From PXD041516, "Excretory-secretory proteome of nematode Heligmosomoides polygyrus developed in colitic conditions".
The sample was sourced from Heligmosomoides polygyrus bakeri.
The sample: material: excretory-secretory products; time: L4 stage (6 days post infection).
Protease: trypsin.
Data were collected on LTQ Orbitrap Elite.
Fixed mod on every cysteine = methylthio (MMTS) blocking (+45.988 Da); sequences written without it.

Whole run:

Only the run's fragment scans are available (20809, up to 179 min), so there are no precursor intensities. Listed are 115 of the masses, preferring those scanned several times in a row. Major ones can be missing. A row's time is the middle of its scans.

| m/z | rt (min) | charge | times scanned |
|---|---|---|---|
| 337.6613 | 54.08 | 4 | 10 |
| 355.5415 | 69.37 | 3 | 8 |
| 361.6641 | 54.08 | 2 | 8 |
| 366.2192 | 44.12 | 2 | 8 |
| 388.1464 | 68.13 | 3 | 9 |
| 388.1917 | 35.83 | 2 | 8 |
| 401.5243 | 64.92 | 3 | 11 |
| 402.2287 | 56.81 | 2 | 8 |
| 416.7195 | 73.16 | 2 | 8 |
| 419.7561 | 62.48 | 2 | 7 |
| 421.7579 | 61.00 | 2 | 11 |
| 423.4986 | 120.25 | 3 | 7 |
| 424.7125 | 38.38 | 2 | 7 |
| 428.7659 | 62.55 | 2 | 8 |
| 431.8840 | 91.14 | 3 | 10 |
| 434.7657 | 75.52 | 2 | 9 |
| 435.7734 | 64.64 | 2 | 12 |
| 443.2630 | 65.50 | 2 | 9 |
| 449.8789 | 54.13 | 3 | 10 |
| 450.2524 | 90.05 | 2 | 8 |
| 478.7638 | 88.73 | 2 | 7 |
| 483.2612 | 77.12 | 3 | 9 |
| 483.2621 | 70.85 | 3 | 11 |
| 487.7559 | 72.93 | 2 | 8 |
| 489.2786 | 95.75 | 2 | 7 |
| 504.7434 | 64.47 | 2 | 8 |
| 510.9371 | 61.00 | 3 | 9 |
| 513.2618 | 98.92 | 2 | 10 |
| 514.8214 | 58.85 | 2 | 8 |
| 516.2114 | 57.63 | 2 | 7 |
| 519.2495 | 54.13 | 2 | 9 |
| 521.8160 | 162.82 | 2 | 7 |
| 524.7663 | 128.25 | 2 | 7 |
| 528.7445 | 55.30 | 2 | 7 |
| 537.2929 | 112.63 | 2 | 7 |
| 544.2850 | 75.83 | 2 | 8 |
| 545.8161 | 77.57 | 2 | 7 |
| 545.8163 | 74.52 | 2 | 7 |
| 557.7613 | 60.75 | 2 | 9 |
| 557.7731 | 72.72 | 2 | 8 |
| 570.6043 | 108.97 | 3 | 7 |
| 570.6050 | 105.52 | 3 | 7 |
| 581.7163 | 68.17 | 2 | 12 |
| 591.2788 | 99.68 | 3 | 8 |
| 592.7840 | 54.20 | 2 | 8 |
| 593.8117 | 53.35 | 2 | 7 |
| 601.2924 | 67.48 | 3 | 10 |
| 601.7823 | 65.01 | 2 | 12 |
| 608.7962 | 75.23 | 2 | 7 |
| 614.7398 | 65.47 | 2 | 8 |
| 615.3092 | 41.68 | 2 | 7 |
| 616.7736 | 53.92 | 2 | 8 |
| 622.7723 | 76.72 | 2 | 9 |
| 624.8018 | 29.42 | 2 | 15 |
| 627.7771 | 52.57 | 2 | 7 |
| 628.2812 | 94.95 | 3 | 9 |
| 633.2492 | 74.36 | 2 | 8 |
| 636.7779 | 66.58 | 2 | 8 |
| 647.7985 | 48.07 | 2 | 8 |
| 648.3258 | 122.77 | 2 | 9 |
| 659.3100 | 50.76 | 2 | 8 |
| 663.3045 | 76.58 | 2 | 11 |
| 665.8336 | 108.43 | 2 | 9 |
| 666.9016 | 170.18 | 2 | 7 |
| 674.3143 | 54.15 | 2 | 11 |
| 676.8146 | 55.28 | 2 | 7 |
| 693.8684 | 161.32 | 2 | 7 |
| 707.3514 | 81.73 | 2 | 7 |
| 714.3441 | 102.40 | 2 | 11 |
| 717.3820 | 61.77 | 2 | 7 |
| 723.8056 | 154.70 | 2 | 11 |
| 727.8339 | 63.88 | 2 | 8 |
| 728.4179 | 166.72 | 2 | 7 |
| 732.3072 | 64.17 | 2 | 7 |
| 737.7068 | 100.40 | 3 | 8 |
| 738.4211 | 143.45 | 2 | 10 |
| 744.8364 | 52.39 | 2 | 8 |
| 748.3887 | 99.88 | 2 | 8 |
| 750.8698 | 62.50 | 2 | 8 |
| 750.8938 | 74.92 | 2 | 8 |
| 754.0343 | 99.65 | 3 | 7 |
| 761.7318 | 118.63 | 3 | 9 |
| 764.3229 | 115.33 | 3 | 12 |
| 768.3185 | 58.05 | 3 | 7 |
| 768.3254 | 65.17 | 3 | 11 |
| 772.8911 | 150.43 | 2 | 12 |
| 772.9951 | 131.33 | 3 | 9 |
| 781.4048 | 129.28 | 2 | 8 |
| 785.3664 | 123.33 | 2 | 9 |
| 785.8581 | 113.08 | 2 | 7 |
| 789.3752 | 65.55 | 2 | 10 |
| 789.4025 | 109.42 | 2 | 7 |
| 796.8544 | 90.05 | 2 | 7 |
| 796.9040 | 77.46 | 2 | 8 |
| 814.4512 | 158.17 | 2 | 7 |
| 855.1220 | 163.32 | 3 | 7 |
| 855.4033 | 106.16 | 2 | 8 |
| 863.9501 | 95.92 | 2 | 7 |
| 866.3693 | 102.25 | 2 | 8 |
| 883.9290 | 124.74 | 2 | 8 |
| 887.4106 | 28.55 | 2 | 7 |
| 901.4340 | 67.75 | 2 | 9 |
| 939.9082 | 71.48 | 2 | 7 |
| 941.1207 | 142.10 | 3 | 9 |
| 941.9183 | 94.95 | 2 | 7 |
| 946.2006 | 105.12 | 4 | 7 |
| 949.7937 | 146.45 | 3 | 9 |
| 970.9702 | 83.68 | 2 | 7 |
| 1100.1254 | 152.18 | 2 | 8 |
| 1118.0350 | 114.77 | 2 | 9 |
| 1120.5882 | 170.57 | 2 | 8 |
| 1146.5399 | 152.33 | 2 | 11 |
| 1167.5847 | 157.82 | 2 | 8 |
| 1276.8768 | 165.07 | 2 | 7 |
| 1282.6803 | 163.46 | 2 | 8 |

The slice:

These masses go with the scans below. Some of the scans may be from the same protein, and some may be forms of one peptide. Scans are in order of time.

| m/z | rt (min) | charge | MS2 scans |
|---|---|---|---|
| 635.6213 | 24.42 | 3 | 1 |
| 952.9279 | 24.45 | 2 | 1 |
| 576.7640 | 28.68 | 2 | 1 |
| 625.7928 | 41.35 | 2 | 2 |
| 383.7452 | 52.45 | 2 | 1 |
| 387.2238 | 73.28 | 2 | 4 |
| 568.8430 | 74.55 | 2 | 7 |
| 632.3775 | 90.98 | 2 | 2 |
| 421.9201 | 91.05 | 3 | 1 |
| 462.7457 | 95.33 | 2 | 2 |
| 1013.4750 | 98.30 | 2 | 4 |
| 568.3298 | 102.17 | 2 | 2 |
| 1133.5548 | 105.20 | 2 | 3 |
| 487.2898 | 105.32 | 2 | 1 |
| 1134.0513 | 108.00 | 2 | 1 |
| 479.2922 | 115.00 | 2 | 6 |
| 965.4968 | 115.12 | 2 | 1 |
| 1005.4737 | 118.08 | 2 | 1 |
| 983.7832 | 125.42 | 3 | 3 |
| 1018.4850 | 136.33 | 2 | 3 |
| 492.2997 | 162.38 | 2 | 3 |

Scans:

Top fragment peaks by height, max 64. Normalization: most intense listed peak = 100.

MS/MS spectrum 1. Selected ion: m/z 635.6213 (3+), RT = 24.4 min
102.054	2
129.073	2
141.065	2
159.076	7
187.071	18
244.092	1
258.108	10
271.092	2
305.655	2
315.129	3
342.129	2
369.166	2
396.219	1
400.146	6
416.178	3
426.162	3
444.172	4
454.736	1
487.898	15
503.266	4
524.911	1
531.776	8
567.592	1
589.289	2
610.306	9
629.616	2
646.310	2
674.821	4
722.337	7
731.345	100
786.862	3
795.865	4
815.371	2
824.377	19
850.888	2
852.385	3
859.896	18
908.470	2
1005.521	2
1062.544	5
Peak identities:
731.345  y15++
824.377  y17++
187.071  b2
859.896  y18++
258.108  b3
610.306  y6
531.776  y11++
722.337  y15-H2O++
159.076  a2
400.146  int(P(ox)GND)
1062.544  y11
795.865  y16++
444.172  b5
674.821  y14++
503.266  y10++
786.862  y16-H2O++
416.178  a5
315.129  b4
426.162  b5-H2O
1005.521  y10
908.470  y9
589.289  y12++
815.371  y17-H2O++
850.888  y18-H2O++
629.616  p-H2O+++
646.310  y13++
305.655  y6++
102.054  E immonium
454.736  y9++
Proposed peptide: GEAGEP(ox)GNDGPP(ox)GKP(ox)GAHGR
Chance of being right: 75%
Also possible: other 25%
Source protein: Col_cuticle_N domain-containing protein (HPBE_LOCUS10147, A0A183FQU8), if the peptide is right

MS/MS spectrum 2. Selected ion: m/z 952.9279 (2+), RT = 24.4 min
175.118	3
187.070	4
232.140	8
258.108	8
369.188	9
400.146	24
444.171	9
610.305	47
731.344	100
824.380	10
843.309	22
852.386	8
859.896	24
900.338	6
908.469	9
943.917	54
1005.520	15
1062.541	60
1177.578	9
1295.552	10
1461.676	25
Peak identities:
731.344  y15++
1062.541  y11
943.917  p-H2O++
610.305  y6
1461.676  y15
400.146  int(P(ox)GND)
859.896  y18++
843.309  b9
1005.520  y10
1295.552  b14
824.380  y17++
908.469  y9
1177.578  y12
444.171  b5
232.140  y2
258.108  b3
900.338  b10
187.070  b2
175.118  y1
Proposed peptide: GEAGEP(ox)GNDGPP(ox)GKP(ox)GAHGR
Chance of being right: 70%
Also possible: other 30%
Source protein: Col_cuticle_N domain-containing protein (HPBE_LOCUS10147, A0A183FQU8), if the peptide is right

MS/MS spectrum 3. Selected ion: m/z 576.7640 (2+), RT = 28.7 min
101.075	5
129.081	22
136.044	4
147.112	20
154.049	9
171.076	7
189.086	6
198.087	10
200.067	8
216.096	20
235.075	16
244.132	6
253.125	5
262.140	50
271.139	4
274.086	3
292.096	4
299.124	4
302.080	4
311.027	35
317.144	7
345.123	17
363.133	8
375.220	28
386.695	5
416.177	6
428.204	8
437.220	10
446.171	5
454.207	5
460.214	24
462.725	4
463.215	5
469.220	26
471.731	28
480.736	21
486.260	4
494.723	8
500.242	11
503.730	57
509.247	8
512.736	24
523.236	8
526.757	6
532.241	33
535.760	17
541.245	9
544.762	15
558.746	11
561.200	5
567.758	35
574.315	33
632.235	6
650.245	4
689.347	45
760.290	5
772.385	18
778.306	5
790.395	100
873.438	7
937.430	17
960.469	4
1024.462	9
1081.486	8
Peak identities:
790.395  y7
503.730  y9-H2O++
262.140  y2
689.347  y6
567.758  p-H2O++
532.241  y10-H2O++
574.315  y5
375.220  y3
469.220  y8++
512.736  y9++
460.214  y8-H2O++
480.736  y9-CH4SO++
216.096  b3
147.112  y1
772.385  y7-H2O
937.430  y8
345.123  b4-H2O
235.075  int(SM(ox))
544.762  p-CH4SO++
437.220  y8-CH4SO++
198.087  b3-H2O
541.245  y10++
1024.462  y9
363.133  b4
1081.486  y10
509.247  y10-CH4SO++
632.235  b7-H2O
244.132  y2-H2O
416.177  int(TDAQ)
760.290  b8-H2O
778.306  b8
386.695  y7-H2O++
561.200  b6-H2O
446.171  b5-H2O
960.469  y9-CH4SO
650.245  b7
292.096  int(GSM(ox))
486.260  y4-NH3
274.086  int(GSM(ox)-H2O)
Proposed peptide: AGSM(ox)TDAQIDK
Chance of being right: 99%
Source protein: DUF148 domain-containing protein (HPBE_LOCUS24191, A0A183GNC2)

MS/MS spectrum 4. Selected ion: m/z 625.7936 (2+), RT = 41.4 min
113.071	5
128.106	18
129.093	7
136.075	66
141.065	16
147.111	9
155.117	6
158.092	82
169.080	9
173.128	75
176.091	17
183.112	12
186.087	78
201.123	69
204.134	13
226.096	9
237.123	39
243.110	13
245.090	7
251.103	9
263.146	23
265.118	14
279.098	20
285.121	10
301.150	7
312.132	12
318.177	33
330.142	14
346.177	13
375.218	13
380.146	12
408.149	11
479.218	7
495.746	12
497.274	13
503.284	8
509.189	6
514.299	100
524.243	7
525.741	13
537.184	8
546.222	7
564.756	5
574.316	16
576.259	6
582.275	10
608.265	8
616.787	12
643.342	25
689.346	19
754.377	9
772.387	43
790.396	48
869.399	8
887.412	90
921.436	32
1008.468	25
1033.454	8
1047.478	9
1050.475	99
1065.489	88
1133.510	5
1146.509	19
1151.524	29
Against scan 3, this peptide measures about 98.06 Da heavier. Recurring here: scan 3's y1, y3, y5, y6 and y7.
Peak identities:
1065.489  y10
158.092  a2
186.087  b2
790.396  y7
772.387  y7-H2O
921.436  y8
1008.468  y9
689.346  y6
574.316  y5
330.142  b4
243.110  b3
375.218  y3
616.787  p-H2O++
312.132  b4-H2O
1047.478  y10-H2O
147.111  y1
503.284  y4
524.243  y10-H2O++
Proposed peptide: NAGSMTDAQIDK
Chance of being right: 90%
Source protein: DUF148 domain-containing protein (HPBE_LOCUS24191, A0A183GNC2)

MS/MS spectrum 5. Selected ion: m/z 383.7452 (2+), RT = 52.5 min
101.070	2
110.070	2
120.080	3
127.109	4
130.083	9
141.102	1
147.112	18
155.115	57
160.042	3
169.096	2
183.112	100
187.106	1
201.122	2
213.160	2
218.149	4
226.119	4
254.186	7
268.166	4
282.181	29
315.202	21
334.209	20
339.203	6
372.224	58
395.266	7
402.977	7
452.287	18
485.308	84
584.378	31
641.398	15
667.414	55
Peak identities:
183.112  b2
485.308  y5
372.224  y4
155.115  a2
584.378  y6
282.181  b3
315.202  y3
147.112  y1
452.287  b5
641.398  y7
395.266  b4
254.186  a3
339.203  int(LGPA)
218.149  y2
268.166  int(LGP)
226.119  int(GPA)
201.122  y2-NH3
213.160  int(VL)
169.096  int(PA)
141.102  int(PA-CO)
Proposed peptide: (+26)-VGVLGPAK
Chance of being right: 80%
Also possible: other 20%
Source protein: Venom allergen/ancylostoma secreted protein-like 4 (G4XWX1), if the peptide is right

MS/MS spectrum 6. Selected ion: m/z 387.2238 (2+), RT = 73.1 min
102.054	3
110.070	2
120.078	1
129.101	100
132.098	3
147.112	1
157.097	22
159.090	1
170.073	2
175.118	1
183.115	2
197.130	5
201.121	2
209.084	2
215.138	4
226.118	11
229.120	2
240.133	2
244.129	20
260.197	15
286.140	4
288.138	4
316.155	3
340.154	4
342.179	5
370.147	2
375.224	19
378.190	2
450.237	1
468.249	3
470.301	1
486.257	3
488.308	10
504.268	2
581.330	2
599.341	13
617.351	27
Peak identities:
129.101  a2
617.351  y5
157.097  b2
244.129  int(DK)
375.224  y3
260.197  y2
599.341  y5-H2O
488.308  y4
286.140  b3
486.257  int(EIDK)
102.054  E immonium
229.120  int(VE)
201.121  int(VE-CO)
470.301  y4-H2O
Proposed peptide: GVEIDKL
Chance of being right: 90%
Source protein: DUF148 domain-containing protein (HPBE_LOCUS24191, A0A183GNC2)

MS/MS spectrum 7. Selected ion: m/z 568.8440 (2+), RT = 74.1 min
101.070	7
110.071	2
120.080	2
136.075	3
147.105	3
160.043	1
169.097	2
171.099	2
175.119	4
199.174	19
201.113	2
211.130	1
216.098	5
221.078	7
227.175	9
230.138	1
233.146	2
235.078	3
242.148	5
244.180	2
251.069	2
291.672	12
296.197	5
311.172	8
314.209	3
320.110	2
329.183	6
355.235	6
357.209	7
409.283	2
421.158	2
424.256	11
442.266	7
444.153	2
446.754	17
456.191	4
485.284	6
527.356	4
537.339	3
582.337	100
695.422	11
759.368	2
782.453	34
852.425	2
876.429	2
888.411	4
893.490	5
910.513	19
Peak identities:
582.337  y5
782.453  y7
910.513  y8
446.754  y8-H2O++
291.672  y5++
695.422  y6
424.256  b4-H2O
227.175  b2
311.172  int(PNV)
442.266  b4
101.070  Q immonium
355.235  b3
485.284  y4
329.183  int(LQS)
893.490  y8-NH3
216.098  int(QS)
175.119  y1
537.339  b5-H2O
Proposed peptide: LLQSLPPNVR
Chance of being right: 99%
Source protein: DUF148 domain-containing protein (HPBE_LOCUS24191, A0A183GNC2)

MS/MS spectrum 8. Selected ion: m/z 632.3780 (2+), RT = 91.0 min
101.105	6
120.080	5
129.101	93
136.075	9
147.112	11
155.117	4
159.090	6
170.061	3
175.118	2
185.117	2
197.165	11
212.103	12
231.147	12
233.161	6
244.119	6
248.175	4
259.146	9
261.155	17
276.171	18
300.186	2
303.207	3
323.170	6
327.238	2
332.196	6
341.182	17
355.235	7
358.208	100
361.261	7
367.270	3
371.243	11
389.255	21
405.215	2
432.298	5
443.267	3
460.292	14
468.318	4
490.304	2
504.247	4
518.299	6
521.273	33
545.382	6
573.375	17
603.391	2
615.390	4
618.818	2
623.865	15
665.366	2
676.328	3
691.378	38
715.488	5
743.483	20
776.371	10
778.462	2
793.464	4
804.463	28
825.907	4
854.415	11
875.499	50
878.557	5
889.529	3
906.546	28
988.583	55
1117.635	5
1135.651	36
Peak identities:
358.208  y3
129.101  y1-H2O
988.583  y9
875.499  y8
691.378  y6
1135.651  y10
521.273  y4
906.546  b8
804.463  y7
389.255  b3
743.483  b7
276.171  b2
341.182  y3-NH3
573.375  b5
261.155  y2
623.865  p-NH3++
460.292  b4
212.103  int(PN)
371.243  b3-H2O
147.112  y1
136.075  Y immonium
259.146  b2-NH3
355.235  int(IALG)
361.261  a3
545.382  a5
332.196  int(FIA)
1117.635  b10
120.080  F immonium
715.488  a7
432.298  a4
248.175  a2
504.247  y4-NH3
443.267  b4-NH3
Proposed peptide: KFIALGIYPNK
Chance of being right: 99%
Source protein: Venom allergen/ancylostoma secreted protein-like 4 (G4XWX1)

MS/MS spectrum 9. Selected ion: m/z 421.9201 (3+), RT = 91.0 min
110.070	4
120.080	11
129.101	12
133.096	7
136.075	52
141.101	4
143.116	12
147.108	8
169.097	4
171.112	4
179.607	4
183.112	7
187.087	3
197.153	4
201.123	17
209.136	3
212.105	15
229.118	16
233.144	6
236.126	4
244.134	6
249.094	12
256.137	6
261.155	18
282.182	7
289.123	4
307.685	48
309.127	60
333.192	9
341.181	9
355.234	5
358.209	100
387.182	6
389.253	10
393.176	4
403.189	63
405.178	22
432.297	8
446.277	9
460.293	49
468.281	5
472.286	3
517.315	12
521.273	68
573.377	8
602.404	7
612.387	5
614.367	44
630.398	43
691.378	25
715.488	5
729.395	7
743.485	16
The same neutral mass as scan 8, in a different charge state and at about the same time. Recurring here: that scan's b3, b4, b5, b7, y2, y3, y4 and y6.
Peak identities:
358.209  y3
521.273  y4
136.075  Y immonium
460.293  b4
630.398  b6
691.378  y6
261.155  y2
743.485  b7
212.105  int(PN)
129.101  y1-H2O
120.080  F immonium
389.253  b3
341.181  y3-NH3
573.377  b5
432.297  a4
602.404  a6
355.234  int(IALG)
612.387  b6-H2O
715.488  a7
171.112  int(LG)
179.607  y3++
Proposed peptide: KFIALGIYPNK
Chance of being right: 99%
Source protein: Venom allergen/ancylostoma secreted protein-like 4 (G4XWX1)

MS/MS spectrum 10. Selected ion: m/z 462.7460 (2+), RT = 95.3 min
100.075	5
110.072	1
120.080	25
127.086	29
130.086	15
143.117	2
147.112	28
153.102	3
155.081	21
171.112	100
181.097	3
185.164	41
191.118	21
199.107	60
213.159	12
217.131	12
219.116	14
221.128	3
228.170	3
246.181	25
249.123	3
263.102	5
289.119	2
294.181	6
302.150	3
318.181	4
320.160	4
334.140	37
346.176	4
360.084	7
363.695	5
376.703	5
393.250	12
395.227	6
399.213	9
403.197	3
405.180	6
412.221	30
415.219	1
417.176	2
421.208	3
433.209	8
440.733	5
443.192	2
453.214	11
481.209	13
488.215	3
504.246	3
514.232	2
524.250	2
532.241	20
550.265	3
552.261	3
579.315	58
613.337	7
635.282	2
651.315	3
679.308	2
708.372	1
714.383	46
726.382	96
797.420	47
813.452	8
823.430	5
Peak identities:
171.112  a2
726.382  y6
199.107  b2
579.315  y5
797.420  y7
334.140  int(AFD)
147.112  y1
246.181  y2
120.080  F immonium
532.241  b5
130.086  y1-NH3
481.209  int(FDAF)
393.250  y3
399.213  y7++
433.209  int(DAFV)
405.180  int(AFDA)
263.102  int(FD)
363.695  y6++
100.075  a1
346.176  b3
318.181  a3
651.315  a6
181.097  b2-H2O
504.246  a5
228.170  y2-H2O
443.192  b4-H2O
679.308  b6
514.232  b5-H2O
708.372  y6-H2O
Proposed peptide: (+26)-TAFDAFVK
Chance of being right: 70%
Also possible: other 30%
Source protein: DUF148 domain-containing protein (HPBE_LOCUS24191, A0A183GNC2), if the peptide is right

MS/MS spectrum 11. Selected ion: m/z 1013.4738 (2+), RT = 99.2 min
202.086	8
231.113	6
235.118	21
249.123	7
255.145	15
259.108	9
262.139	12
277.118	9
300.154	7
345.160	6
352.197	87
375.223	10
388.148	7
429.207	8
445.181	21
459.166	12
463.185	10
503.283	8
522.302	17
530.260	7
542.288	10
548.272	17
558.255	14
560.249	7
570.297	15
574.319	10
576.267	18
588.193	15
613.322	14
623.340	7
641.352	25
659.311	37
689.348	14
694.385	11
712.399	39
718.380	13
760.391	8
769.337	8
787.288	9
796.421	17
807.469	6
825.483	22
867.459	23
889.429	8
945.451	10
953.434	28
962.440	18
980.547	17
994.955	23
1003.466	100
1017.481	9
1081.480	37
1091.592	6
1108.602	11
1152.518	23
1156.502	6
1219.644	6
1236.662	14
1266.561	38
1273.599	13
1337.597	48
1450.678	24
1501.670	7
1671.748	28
Relative to scan 3, the neutral mass is about 873.42 Da heavier. The peaks in common include that scan's y2, y3, y5 and y10.
Peak identities:
1337.597  b13
1266.561  y12
1081.480  y10
1450.678  y14
1152.518  y11
576.267  b5
548.272  a5
689.348  b6
558.255  b5-H2O
1273.599  y13-CH4SO
262.139  y2
574.319  y5
463.185  b4
375.223  y3
259.108  b2-H2O
1017.481  y10-CH4SO
277.118  b2
503.283  y4
760.391  b7
249.123  a2
300.154  int(EGL)
388.148  b3-H2O
Proposed peptide: EFEGLLANAGSM(ox)TDAQIDK
Chance of being right: 99%
Source protein: DUF148 domain-containing protein (HPBE_LOCUS24191, A0A183GNC2)

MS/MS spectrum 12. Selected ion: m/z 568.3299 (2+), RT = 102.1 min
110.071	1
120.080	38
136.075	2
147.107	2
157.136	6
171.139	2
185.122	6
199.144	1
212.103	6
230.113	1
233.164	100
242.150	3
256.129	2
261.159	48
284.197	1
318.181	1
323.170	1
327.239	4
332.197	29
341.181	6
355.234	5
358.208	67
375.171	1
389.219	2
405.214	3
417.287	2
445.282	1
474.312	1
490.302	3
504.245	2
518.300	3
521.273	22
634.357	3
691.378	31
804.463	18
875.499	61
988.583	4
Relative to scan 9, the neutral mass is about 128.09 Da lighter. The peaks in common include scan 9's y3, y4 and y6. Moved by the same mass: scan 9's b3 to 261.159 (b2 here), b4 to 332.197 (b3 here), b5 to 445.282 (b4 here).
Peak identities:
233.164  a2
358.208  y3
875.499  b8
261.159  b2
120.080  F immonium
691.378  y6
332.197  b3
521.273  y4
804.463  y7
341.181  y3-NH3
212.103  int(PN)
355.234  int(IALG)
988.583  y9
634.357  y5
242.150  int(ALG)
136.075  Y immonium
504.245  y4-NH3
417.287  a4
284.197  int(LGI)
445.282  b4
Proposed peptide: FIALGIYPNK
Chance of being right: 99%
Source protein: Venom allergen/ancylostoma secreted protein-like 4 (G4XWX1)

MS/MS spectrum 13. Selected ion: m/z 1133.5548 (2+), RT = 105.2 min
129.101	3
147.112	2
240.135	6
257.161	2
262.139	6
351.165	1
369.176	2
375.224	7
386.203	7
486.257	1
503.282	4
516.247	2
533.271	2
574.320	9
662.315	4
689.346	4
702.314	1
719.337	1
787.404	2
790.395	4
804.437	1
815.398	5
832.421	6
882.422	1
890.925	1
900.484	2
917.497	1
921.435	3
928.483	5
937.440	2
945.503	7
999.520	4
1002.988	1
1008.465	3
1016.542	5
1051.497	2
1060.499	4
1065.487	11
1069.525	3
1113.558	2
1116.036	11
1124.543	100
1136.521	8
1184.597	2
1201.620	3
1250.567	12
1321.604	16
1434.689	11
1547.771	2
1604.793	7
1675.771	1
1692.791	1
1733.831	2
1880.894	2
Against scan 4, this peptide measures about 1015.52 Da heavier. Recurring here: scan 4's y3, y4, y5, y6, y7, y8, y9 and y10. Shifted by that mass: that scan's b2 to 1201.620 (b11 here).
Peak identities:
1124.543  p-H2O++
1321.604  y13
1250.567  y12
1434.689  y14
1065.487  y10
574.320  y5
1136.521  y11
1604.793  y16
945.503  b8
386.203  b3
375.224  y3
240.135  b2-NH3
262.139  y2
832.421  b7
815.398  b7-NH3
928.483  b8-NH3
1016.542  b9
1060.499  b20++
689.346  y6
790.395  y7
662.315  b5
999.520  b9-NH3
503.282  y4
1069.525  y20++
1201.620  b11
129.101  y1-H2O
1008.465  y9
921.435  y8
1051.497  b20-H2O++
1113.558  b10-NH3
516.247  b4-NH3
1733.831  y17
1184.597  b11-NH3
1880.894  y18
257.161  b2
147.112  y1
533.271  b4
369.176  b3-NH3
1547.771  y15
937.440  b18-H2O++
1692.791  b16
1002.988  b19++
702.314  b6-NH3
882.422  b17++
1675.771  b16-NH3
719.337  b6
486.257  y4-NH3
Proposed peptide: QKEFEGLLANAGSMTDAQIDK
Chance of being right: 99%
Source protein: DUF148 domain-containing protein (HPBE_LOCUS24191, A0A183GNC2)

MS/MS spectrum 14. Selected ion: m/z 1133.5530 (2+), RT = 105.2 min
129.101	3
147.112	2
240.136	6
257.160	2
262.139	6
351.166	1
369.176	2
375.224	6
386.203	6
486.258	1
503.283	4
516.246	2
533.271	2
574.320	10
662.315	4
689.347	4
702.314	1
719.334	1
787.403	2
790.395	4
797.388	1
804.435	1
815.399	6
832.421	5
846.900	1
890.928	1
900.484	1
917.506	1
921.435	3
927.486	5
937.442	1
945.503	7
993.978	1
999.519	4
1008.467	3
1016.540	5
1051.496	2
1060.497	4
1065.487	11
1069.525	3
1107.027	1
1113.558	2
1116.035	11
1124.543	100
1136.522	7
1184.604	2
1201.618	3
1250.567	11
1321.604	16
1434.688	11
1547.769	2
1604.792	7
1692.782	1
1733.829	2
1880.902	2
Same precursor as scan 13 and at about the same time. Shared peaks include that scan's y12, y13, y14, y15, y16, y17, y18 and y20++.
Peak identities:
1124.543  p-H2O++
1321.604  y13
1250.567  y12
1434.688  y14
1065.487  y10
574.320  y5
1136.522  y11
1604.792  y16
945.503  b8
375.224  y3
240.136  b2-NH3
386.203  b3
262.139  y2
815.399  b7-NH3
832.421  b7
927.486  b8-H2O
1016.540  b9
662.315  b5
689.347  y6
790.395  y7
503.283  y4
1060.497  b20++
999.519  b9-NH3
1008.467  y9
1201.618  b11
1069.525  y20++
921.435  y8
129.101  y1-H2O
1113.558  b10-NH3
1733.829  y17
1051.496  b20-H2O++
516.246  b4-NH3
1547.769  y15
1880.902  y18
1184.604  b11-NH3
257.160  b2
369.176  b3-NH3
147.112  y1
533.271  b4
937.442  b18-H2O++
993.978  b19-H2O++
1692.782  b16
917.506  a8
846.900  b16++
702.314  b6-NH3
719.334  b6
486.258  y4-NH3
Proposed peptide: QKEFEGLLANAGSMTDAQIDK
Chance of being right: 99%
Source protein: DUF148 domain-containing protein (HPBE_LOCUS24191, A0A183GNC2)

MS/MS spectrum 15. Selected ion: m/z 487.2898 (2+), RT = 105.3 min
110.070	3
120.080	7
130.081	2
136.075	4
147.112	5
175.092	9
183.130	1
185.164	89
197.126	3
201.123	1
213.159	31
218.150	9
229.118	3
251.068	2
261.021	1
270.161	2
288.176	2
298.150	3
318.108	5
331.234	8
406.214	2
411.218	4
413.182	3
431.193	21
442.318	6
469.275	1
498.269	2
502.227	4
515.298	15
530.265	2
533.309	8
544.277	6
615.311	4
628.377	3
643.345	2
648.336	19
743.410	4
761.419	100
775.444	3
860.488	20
Peak identities:
761.419  y6
185.164  a2
213.159  b2
431.193  int(LDW(ox))
860.488  y7
648.336  y5
515.298  y4-H2O
218.150  y2
533.309  y4
331.234  y3
544.277  int(LDW(ox)I)
318.108  int(DW(ox))
147.112  y1
502.227  int(DW(ox)IA)
743.410  y6-H2O
229.118  int(LD)
643.345  b5
201.123  y2-NH3
Proposed peptide: LVLDW(ox)IAK
Chance of being right: 90%
Source protein: DUF148 domain-containing protein (HPBE_LOCUS24191, A0A183GNC2)

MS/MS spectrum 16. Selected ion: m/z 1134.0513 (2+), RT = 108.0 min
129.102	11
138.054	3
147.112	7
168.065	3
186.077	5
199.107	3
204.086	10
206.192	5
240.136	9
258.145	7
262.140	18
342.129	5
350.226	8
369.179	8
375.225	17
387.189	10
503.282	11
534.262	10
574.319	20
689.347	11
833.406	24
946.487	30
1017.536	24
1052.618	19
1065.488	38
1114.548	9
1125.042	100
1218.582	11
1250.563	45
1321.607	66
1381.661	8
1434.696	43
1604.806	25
Relative to scan 13, this peptide measures about 0.99 Da heavier. The peaks in common include that scan's y4, y5, y6, y10, y12, y13, y14 and y16. Shifted by that mass: that scan's b3 to 387.189, b4 to 534.262, b7 to 833.406, b8 to 946.487, b9 to 1017.536.
Peak identities:
1125.042  p-H2O++
1321.607  y13
1250.563  y12
1434.696  y14
1065.488  y10
946.487  b8
1604.806  y16
833.406  b7
1017.536  b9
574.319  y5
262.140  y2
375.225  y3
689.347  y6
503.282  y4
129.102  y1-H2O
534.262  b4
387.189  b3
1114.548  b10-NH3
240.136  b2-H2O
369.179  b3-H2O
258.145  b2
147.112  y1
Proposed peptide: Q(deam)KEFEGLLANAGSMTDAQIDK
Chance of being right: 98%
Source protein: DUF148 domain-containing protein (HPBE_LOCUS24191, A0A183GNC2)

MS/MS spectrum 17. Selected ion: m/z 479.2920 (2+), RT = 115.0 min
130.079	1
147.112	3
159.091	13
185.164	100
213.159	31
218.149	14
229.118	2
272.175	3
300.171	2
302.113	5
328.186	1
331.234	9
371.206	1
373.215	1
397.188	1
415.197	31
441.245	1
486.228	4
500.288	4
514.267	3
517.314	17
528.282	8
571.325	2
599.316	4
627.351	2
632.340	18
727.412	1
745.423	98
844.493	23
Relative to scan 15, the neutral mass is about 16.00 Da lighter. Recurring here: scan 15's b2, y1, y2 and y3. Shifted by that mass: that scan's b5 to 627.351, y4 to 517.314, y5 to 632.340, y6 to 745.423, y7 to 844.493.
Peak identities:
185.164  a2
745.423  y6
213.159  b2
415.197  int(LDW)
844.493  y7
632.340  y5
517.314  y4
218.149  y2
159.091  W immonium
331.234  y3
528.282  int(LDWI)
302.113  int(DW)
500.288  y4-NH3
147.112  y1
514.267  int(VLDW)
272.175  int(WI-CO)
300.171  int(WI)
627.351  b5
229.118  int(LD)
328.186  int(VLD)
371.206  int(WIA)
373.215  y6++
727.412  y6-H2O
Proposed peptide: LVLDWIAK
Chance of being right: 99%
Source protein: DUF148 domain-containing protein (HPBE_LOCUS24191, A0A183GNC2)

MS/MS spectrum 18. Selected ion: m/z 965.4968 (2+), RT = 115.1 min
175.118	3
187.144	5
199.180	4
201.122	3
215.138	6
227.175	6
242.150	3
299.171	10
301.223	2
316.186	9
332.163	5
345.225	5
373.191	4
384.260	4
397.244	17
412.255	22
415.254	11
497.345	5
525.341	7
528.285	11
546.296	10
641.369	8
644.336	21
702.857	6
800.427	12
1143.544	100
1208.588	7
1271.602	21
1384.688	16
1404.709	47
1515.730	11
Peak identities:
1143.544  y11
644.336  y6
1271.602  y12
397.244  b4-H2O
1384.688  y13
800.427  y8
528.285  b5-H2O
415.254  b4
1515.730  y14
546.296  b5
316.186  b3
641.369  b6-H2O
215.138  b2
187.144  a2
332.163  int(TVM)
345.225  y3
373.191  int(MLQ)
242.150  int(LQ)
175.118  y1
201.122  int(TV)
Proposed peptide: TITVMLQPMDGVPSDVAR
Chance of being right: 99%
Source protein: Major sperm protein (A0A183FN40)

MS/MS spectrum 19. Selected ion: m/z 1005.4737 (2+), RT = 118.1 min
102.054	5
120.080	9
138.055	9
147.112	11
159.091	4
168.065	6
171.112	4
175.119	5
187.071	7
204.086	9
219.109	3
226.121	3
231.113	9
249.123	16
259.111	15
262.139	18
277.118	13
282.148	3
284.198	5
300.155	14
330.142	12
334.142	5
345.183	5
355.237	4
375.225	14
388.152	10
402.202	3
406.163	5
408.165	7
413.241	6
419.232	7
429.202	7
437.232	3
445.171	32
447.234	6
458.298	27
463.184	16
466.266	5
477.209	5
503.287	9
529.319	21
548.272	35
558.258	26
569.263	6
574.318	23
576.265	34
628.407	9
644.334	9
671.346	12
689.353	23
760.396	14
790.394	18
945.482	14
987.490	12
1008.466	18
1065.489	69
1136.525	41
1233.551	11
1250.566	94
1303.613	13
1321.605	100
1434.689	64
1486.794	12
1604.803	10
Relative to scan 11, this peptide measures about 16.00 Da lighter. Recurring here: scan 11's b4, b5, b6, b7, y2, y3, y4 and y5. Moved by the same mass: that scan's b13 to 1321.605, y10 to 1065.489, y11 to 1136.525, y12 to 1250.566, y14 to 1434.689.
Peak identities:
1321.605  b13
1250.566  y12
1065.489  y10
1434.689  y14
1136.525  y11
548.272  a5
576.265  b5
445.171  b4-H2O
558.258  b5-H2O
689.353  b6
574.318  y5
1008.466  y9
790.394  y7
262.139  y2
249.123  a2
463.184  b4
259.111  b2-H2O
375.225  y3
760.396  b7
945.482  b9
300.155  int(EGL)
277.118  b2
1303.613  b13-H2O
330.142  int(NAGS)
671.346  b6-H2O
1233.551  y12-NH3
147.112  y1
1604.803  y16
388.152  b3-H2O
503.287  y4
120.080  F immonium
187.071  int(EG)
413.241  int(EGLL)
406.163  b3
284.198  int(GLL)
102.054  a1
334.142  int(FEG)
355.237  int(GLLA)
171.112  int(GL)
Proposed peptide: EFEGLLANAGSMTDAQIDK
Chance of being right: 99%
Source protein: DUF148 domain-containing protein (HPBE_LOCUS24191, A0A183GNC2)

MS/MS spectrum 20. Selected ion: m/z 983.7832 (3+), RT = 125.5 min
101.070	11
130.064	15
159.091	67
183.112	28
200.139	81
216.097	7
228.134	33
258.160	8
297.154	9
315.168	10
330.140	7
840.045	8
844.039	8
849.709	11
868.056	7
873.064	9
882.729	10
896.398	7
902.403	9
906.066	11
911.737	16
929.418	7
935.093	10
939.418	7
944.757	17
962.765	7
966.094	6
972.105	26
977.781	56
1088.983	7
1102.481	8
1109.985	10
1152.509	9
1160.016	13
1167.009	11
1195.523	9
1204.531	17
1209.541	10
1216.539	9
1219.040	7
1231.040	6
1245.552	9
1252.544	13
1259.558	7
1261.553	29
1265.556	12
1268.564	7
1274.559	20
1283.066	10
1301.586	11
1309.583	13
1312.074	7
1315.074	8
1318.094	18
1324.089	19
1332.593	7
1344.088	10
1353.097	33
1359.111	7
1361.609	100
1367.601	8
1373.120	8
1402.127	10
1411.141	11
Peak identities: no assignments
Proposed peptide: unidentified

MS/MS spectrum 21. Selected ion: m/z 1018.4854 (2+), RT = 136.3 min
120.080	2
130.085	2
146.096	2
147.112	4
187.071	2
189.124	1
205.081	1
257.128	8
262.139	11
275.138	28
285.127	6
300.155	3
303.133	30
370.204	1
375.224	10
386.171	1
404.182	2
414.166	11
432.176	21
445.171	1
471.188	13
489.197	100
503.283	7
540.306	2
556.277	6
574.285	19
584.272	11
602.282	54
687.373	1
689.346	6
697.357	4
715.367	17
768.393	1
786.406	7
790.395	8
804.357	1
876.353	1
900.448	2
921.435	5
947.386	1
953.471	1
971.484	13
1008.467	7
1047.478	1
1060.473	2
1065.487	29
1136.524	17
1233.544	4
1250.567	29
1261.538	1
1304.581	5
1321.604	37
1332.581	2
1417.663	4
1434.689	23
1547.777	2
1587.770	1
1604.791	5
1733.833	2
Against scan 19, this peptide measures about 26.02 Da heavier. Recurring here: that scan's y4, y7, y9, y10, y11, y12, y14 and y16. Moved by the same mass: that scan's b2 to 303.133, b3 to 432.176, b4 to 489.197, b5 to 602.282, b6 to 715.367.
Peak identities:
489.197  b4
602.282  b5
1321.604  y13
303.133  b2
1065.487  y10
1250.567  y12
275.138  a2
1434.689  y14
432.176  b3
574.285  a5
715.367  b6
1136.524  y11
971.484  b9
471.188  b4-H2O
414.166  b3-H2O
262.139  y2
584.272  b5-H2O
375.224  y3
790.395  y7
1008.467  y9
503.283  y4
786.406  b7
689.346  y6
285.127  b2-H2O
921.435  y8
1304.581  y13-NH3
1604.791  y16
147.112  y1
1417.663  y14-NH3
1233.544  y12-NH3
697.357  b6-H2O
300.155  int(EGL)
1733.833  y17
1547.777  y15
404.182  a3
120.080  F immonium
187.071  int(EG)
900.448  b8
130.085  y1-NH3
1047.478  y10-H2O
953.471  b9-H2O
687.373  a6
768.393  b7-H2O
1587.770  y16-NH3
Proposed peptide: (+26)-EFEGLLANAGSMTDAQIDK
Chance of being right: 85%
Also possible: other 15%
Source protein: DUF148 domain-containing protein (HPBE_LOCUS24191, A0A183GNC2)

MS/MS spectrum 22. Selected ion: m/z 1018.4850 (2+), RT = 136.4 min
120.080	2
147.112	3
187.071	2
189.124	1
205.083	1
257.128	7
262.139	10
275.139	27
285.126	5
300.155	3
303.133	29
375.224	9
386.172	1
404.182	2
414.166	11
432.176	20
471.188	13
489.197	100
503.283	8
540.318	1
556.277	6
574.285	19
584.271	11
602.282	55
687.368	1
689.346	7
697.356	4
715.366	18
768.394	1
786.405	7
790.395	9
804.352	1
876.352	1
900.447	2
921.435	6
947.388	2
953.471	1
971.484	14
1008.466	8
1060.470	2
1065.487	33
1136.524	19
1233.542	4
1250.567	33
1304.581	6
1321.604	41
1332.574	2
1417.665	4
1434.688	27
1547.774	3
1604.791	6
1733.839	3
The same precursor as scan 21 and at about the same time. Shared peaks include that scan's y10, y11, y12, y13, y14, y15, y16 and y17.
Peak identities:
489.197  b4
602.282  b5
1321.604  y13
1250.567  y12
1065.487  y10
303.133  b2
1434.688  y14
275.139  a2
432.176  b3
1136.524  y11
574.285  a5
715.366  b6
971.484  b9
471.188  b4-H2O
584.271  b5-H2O
414.166  b3-H2O
262.139  y2
375.224  y3
790.395  y7
1008.466  y9
503.283  y4
786.405  b7
689.346  y6
921.435  y8
1304.581  y13-NH3
1604.791  y16
285.126  b2-H2O
1233.542  y12-NH3
1417.665  y14-NH3
697.356  b6-H2O
147.112  y1
300.155  int(EGL)
1733.839  y17
1547.774  y15
900.447  b8
404.182  a3
187.071  int(EG)
120.080  F immonium
687.368  a6
953.471  b9-H2O
768.394  b7-H2O
Proposed peptide: (+26)-EFEGLLANAGSMTDAQIDK
Chance of being right: 85%
Also possible: other 15%
Source protein: DUF148 domain-containing protein (HPBE_LOCUS24191, A0A183GNC2)

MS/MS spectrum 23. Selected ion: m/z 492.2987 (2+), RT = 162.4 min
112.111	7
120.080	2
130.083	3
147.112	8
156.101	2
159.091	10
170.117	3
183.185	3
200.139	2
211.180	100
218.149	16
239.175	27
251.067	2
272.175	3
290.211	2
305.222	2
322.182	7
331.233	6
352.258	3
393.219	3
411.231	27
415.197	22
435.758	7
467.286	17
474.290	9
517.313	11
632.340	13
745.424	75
Against scan 17, this peptide measures about 26.01 Da heavier. Recurring here: that scan's y1, y2, y3, y4, y5 and y6. Shifted by that mass: that scan's b2 to 239.175.
Peak identities:
211.180  a2
745.424  y6
239.175  b2
415.197  int(LDW)
467.286  b4
218.149  y2
632.340  y5
517.313  y4
159.091  W immonium
147.112  y1
112.111  a1
331.233  y3
352.258  b3
200.139  y2-H2O
Proposed peptide: (+26)-LVLDWIAK
Chance of being right: 85%
Also possible: other 15%
Source protein: DUF148 domain-containing protein (HPBE_LOCUS24191, A0A183GNC2)

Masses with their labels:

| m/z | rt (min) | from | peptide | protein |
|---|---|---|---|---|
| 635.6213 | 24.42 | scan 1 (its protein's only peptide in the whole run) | GEAGEP(ox)GNDGPP(ox)GKP(ox)GAHGR (uncertain) | Col_cuticle_N domain-containing protein (A0A183FQU8), if the peptide is right (rests on one peptide) |
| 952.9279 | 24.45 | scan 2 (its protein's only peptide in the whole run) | GEAGEP(ox)GNDGPP(ox)GKP(ox)GAHGR (uncertain) | Col_cuticle_N domain-containing protein (A0A183FQU8), if the peptide is right (rests on one peptide) |
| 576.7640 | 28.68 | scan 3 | AGSM(ox)TDAQIDK | DUF148 domain-containing protein (A0A183GNC2) |
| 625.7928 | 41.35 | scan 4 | NAGSMTDAQIDK | DUF148 domain-containing protein (A0A183GNC2) |
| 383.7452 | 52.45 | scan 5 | (+26)-VGVLGPAK (uncertain) | Venom allergen/ancylostoma secreted protein-like 4 (G4XWX1), if the peptide is right |
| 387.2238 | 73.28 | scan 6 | GVEIDKL | DUF148 domain-containing protein (A0A183GNC2) |
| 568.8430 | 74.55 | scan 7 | LLQSLPPNVR | DUF148 domain-containing protein (A0A183GNC2) |
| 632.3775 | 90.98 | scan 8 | KFIALGIYPNK | Venom allergen/ancylostoma secreted protein-like 4 (G4XWX1) |
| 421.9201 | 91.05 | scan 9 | KFIALGIYPNK | Venom allergen/ancylostoma secreted protein-like 4 (G4XWX1) |
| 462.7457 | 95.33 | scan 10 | (+26)-TAFDAFVK (uncertain) | DUF148 domain-containing protein (A0A183GNC2), if the peptide is right |
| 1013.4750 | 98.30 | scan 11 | EFEGLLANAGSM(ox)TDAQIDK | DUF148 domain-containing protein (A0A183GNC2) |
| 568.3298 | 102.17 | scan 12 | FIALGIYPNK | Venom allergen/ancylostoma secreted protein-like 4 (G4XWX1) |
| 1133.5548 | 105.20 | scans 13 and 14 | QKEFEGLLANAGSMTDAQIDK | DUF148 domain-containing protein (A0A183GNC2) |
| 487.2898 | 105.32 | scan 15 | LVLDW(ox)IAK | DUF148 domain-containing protein (A0A183GNC2) |
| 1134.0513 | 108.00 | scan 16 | Q(deam)KEFEGLLANAGSMTDAQIDK | DUF148 domain-containing protein (A0A183GNC2) |
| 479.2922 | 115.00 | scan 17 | LVLDWIAK | DUF148 domain-containing protein (A0A183GNC2) |
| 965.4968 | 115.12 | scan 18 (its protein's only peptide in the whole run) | TITVMLQPMDGVPSDVAR | Major sperm protein (A0A183FN40) (rests on one peptide) |
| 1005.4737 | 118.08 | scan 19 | EFEGLLANAGSMTDAQIDK | DUF148 domain-containing protein (A0A183GNC2) |
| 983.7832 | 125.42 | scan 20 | unknown | - |
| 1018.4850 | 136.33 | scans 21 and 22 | (+26)-EFEGLLANAGSMTDAQIDK | DUF148 domain-containing protein (A0A183GNC2) |
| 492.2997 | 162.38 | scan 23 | (+26)-LVLDWIAK | DUF148 domain-containing protein (A0A183GNC2) |

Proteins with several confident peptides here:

- Scans 3, 4, 6, 7, 11, 13, 14, 15, 16, 17, 19, 21, 22 and 23: 7 peptides of DUF148 domain-containing protein (HPBE_LOCUS24191, A0A183GNC2). These scans cover residues 34-62 and 122-137 of its 146 residues. Scan 10 may belong here too.
- Scans 8, 9 and 12: 2 peptides of Venom allergen/ancylostoma secreted protein-like 4 (G4XWX1). These scans cover residues 46-56 of its 213 residues. Scan 5 may belong here too.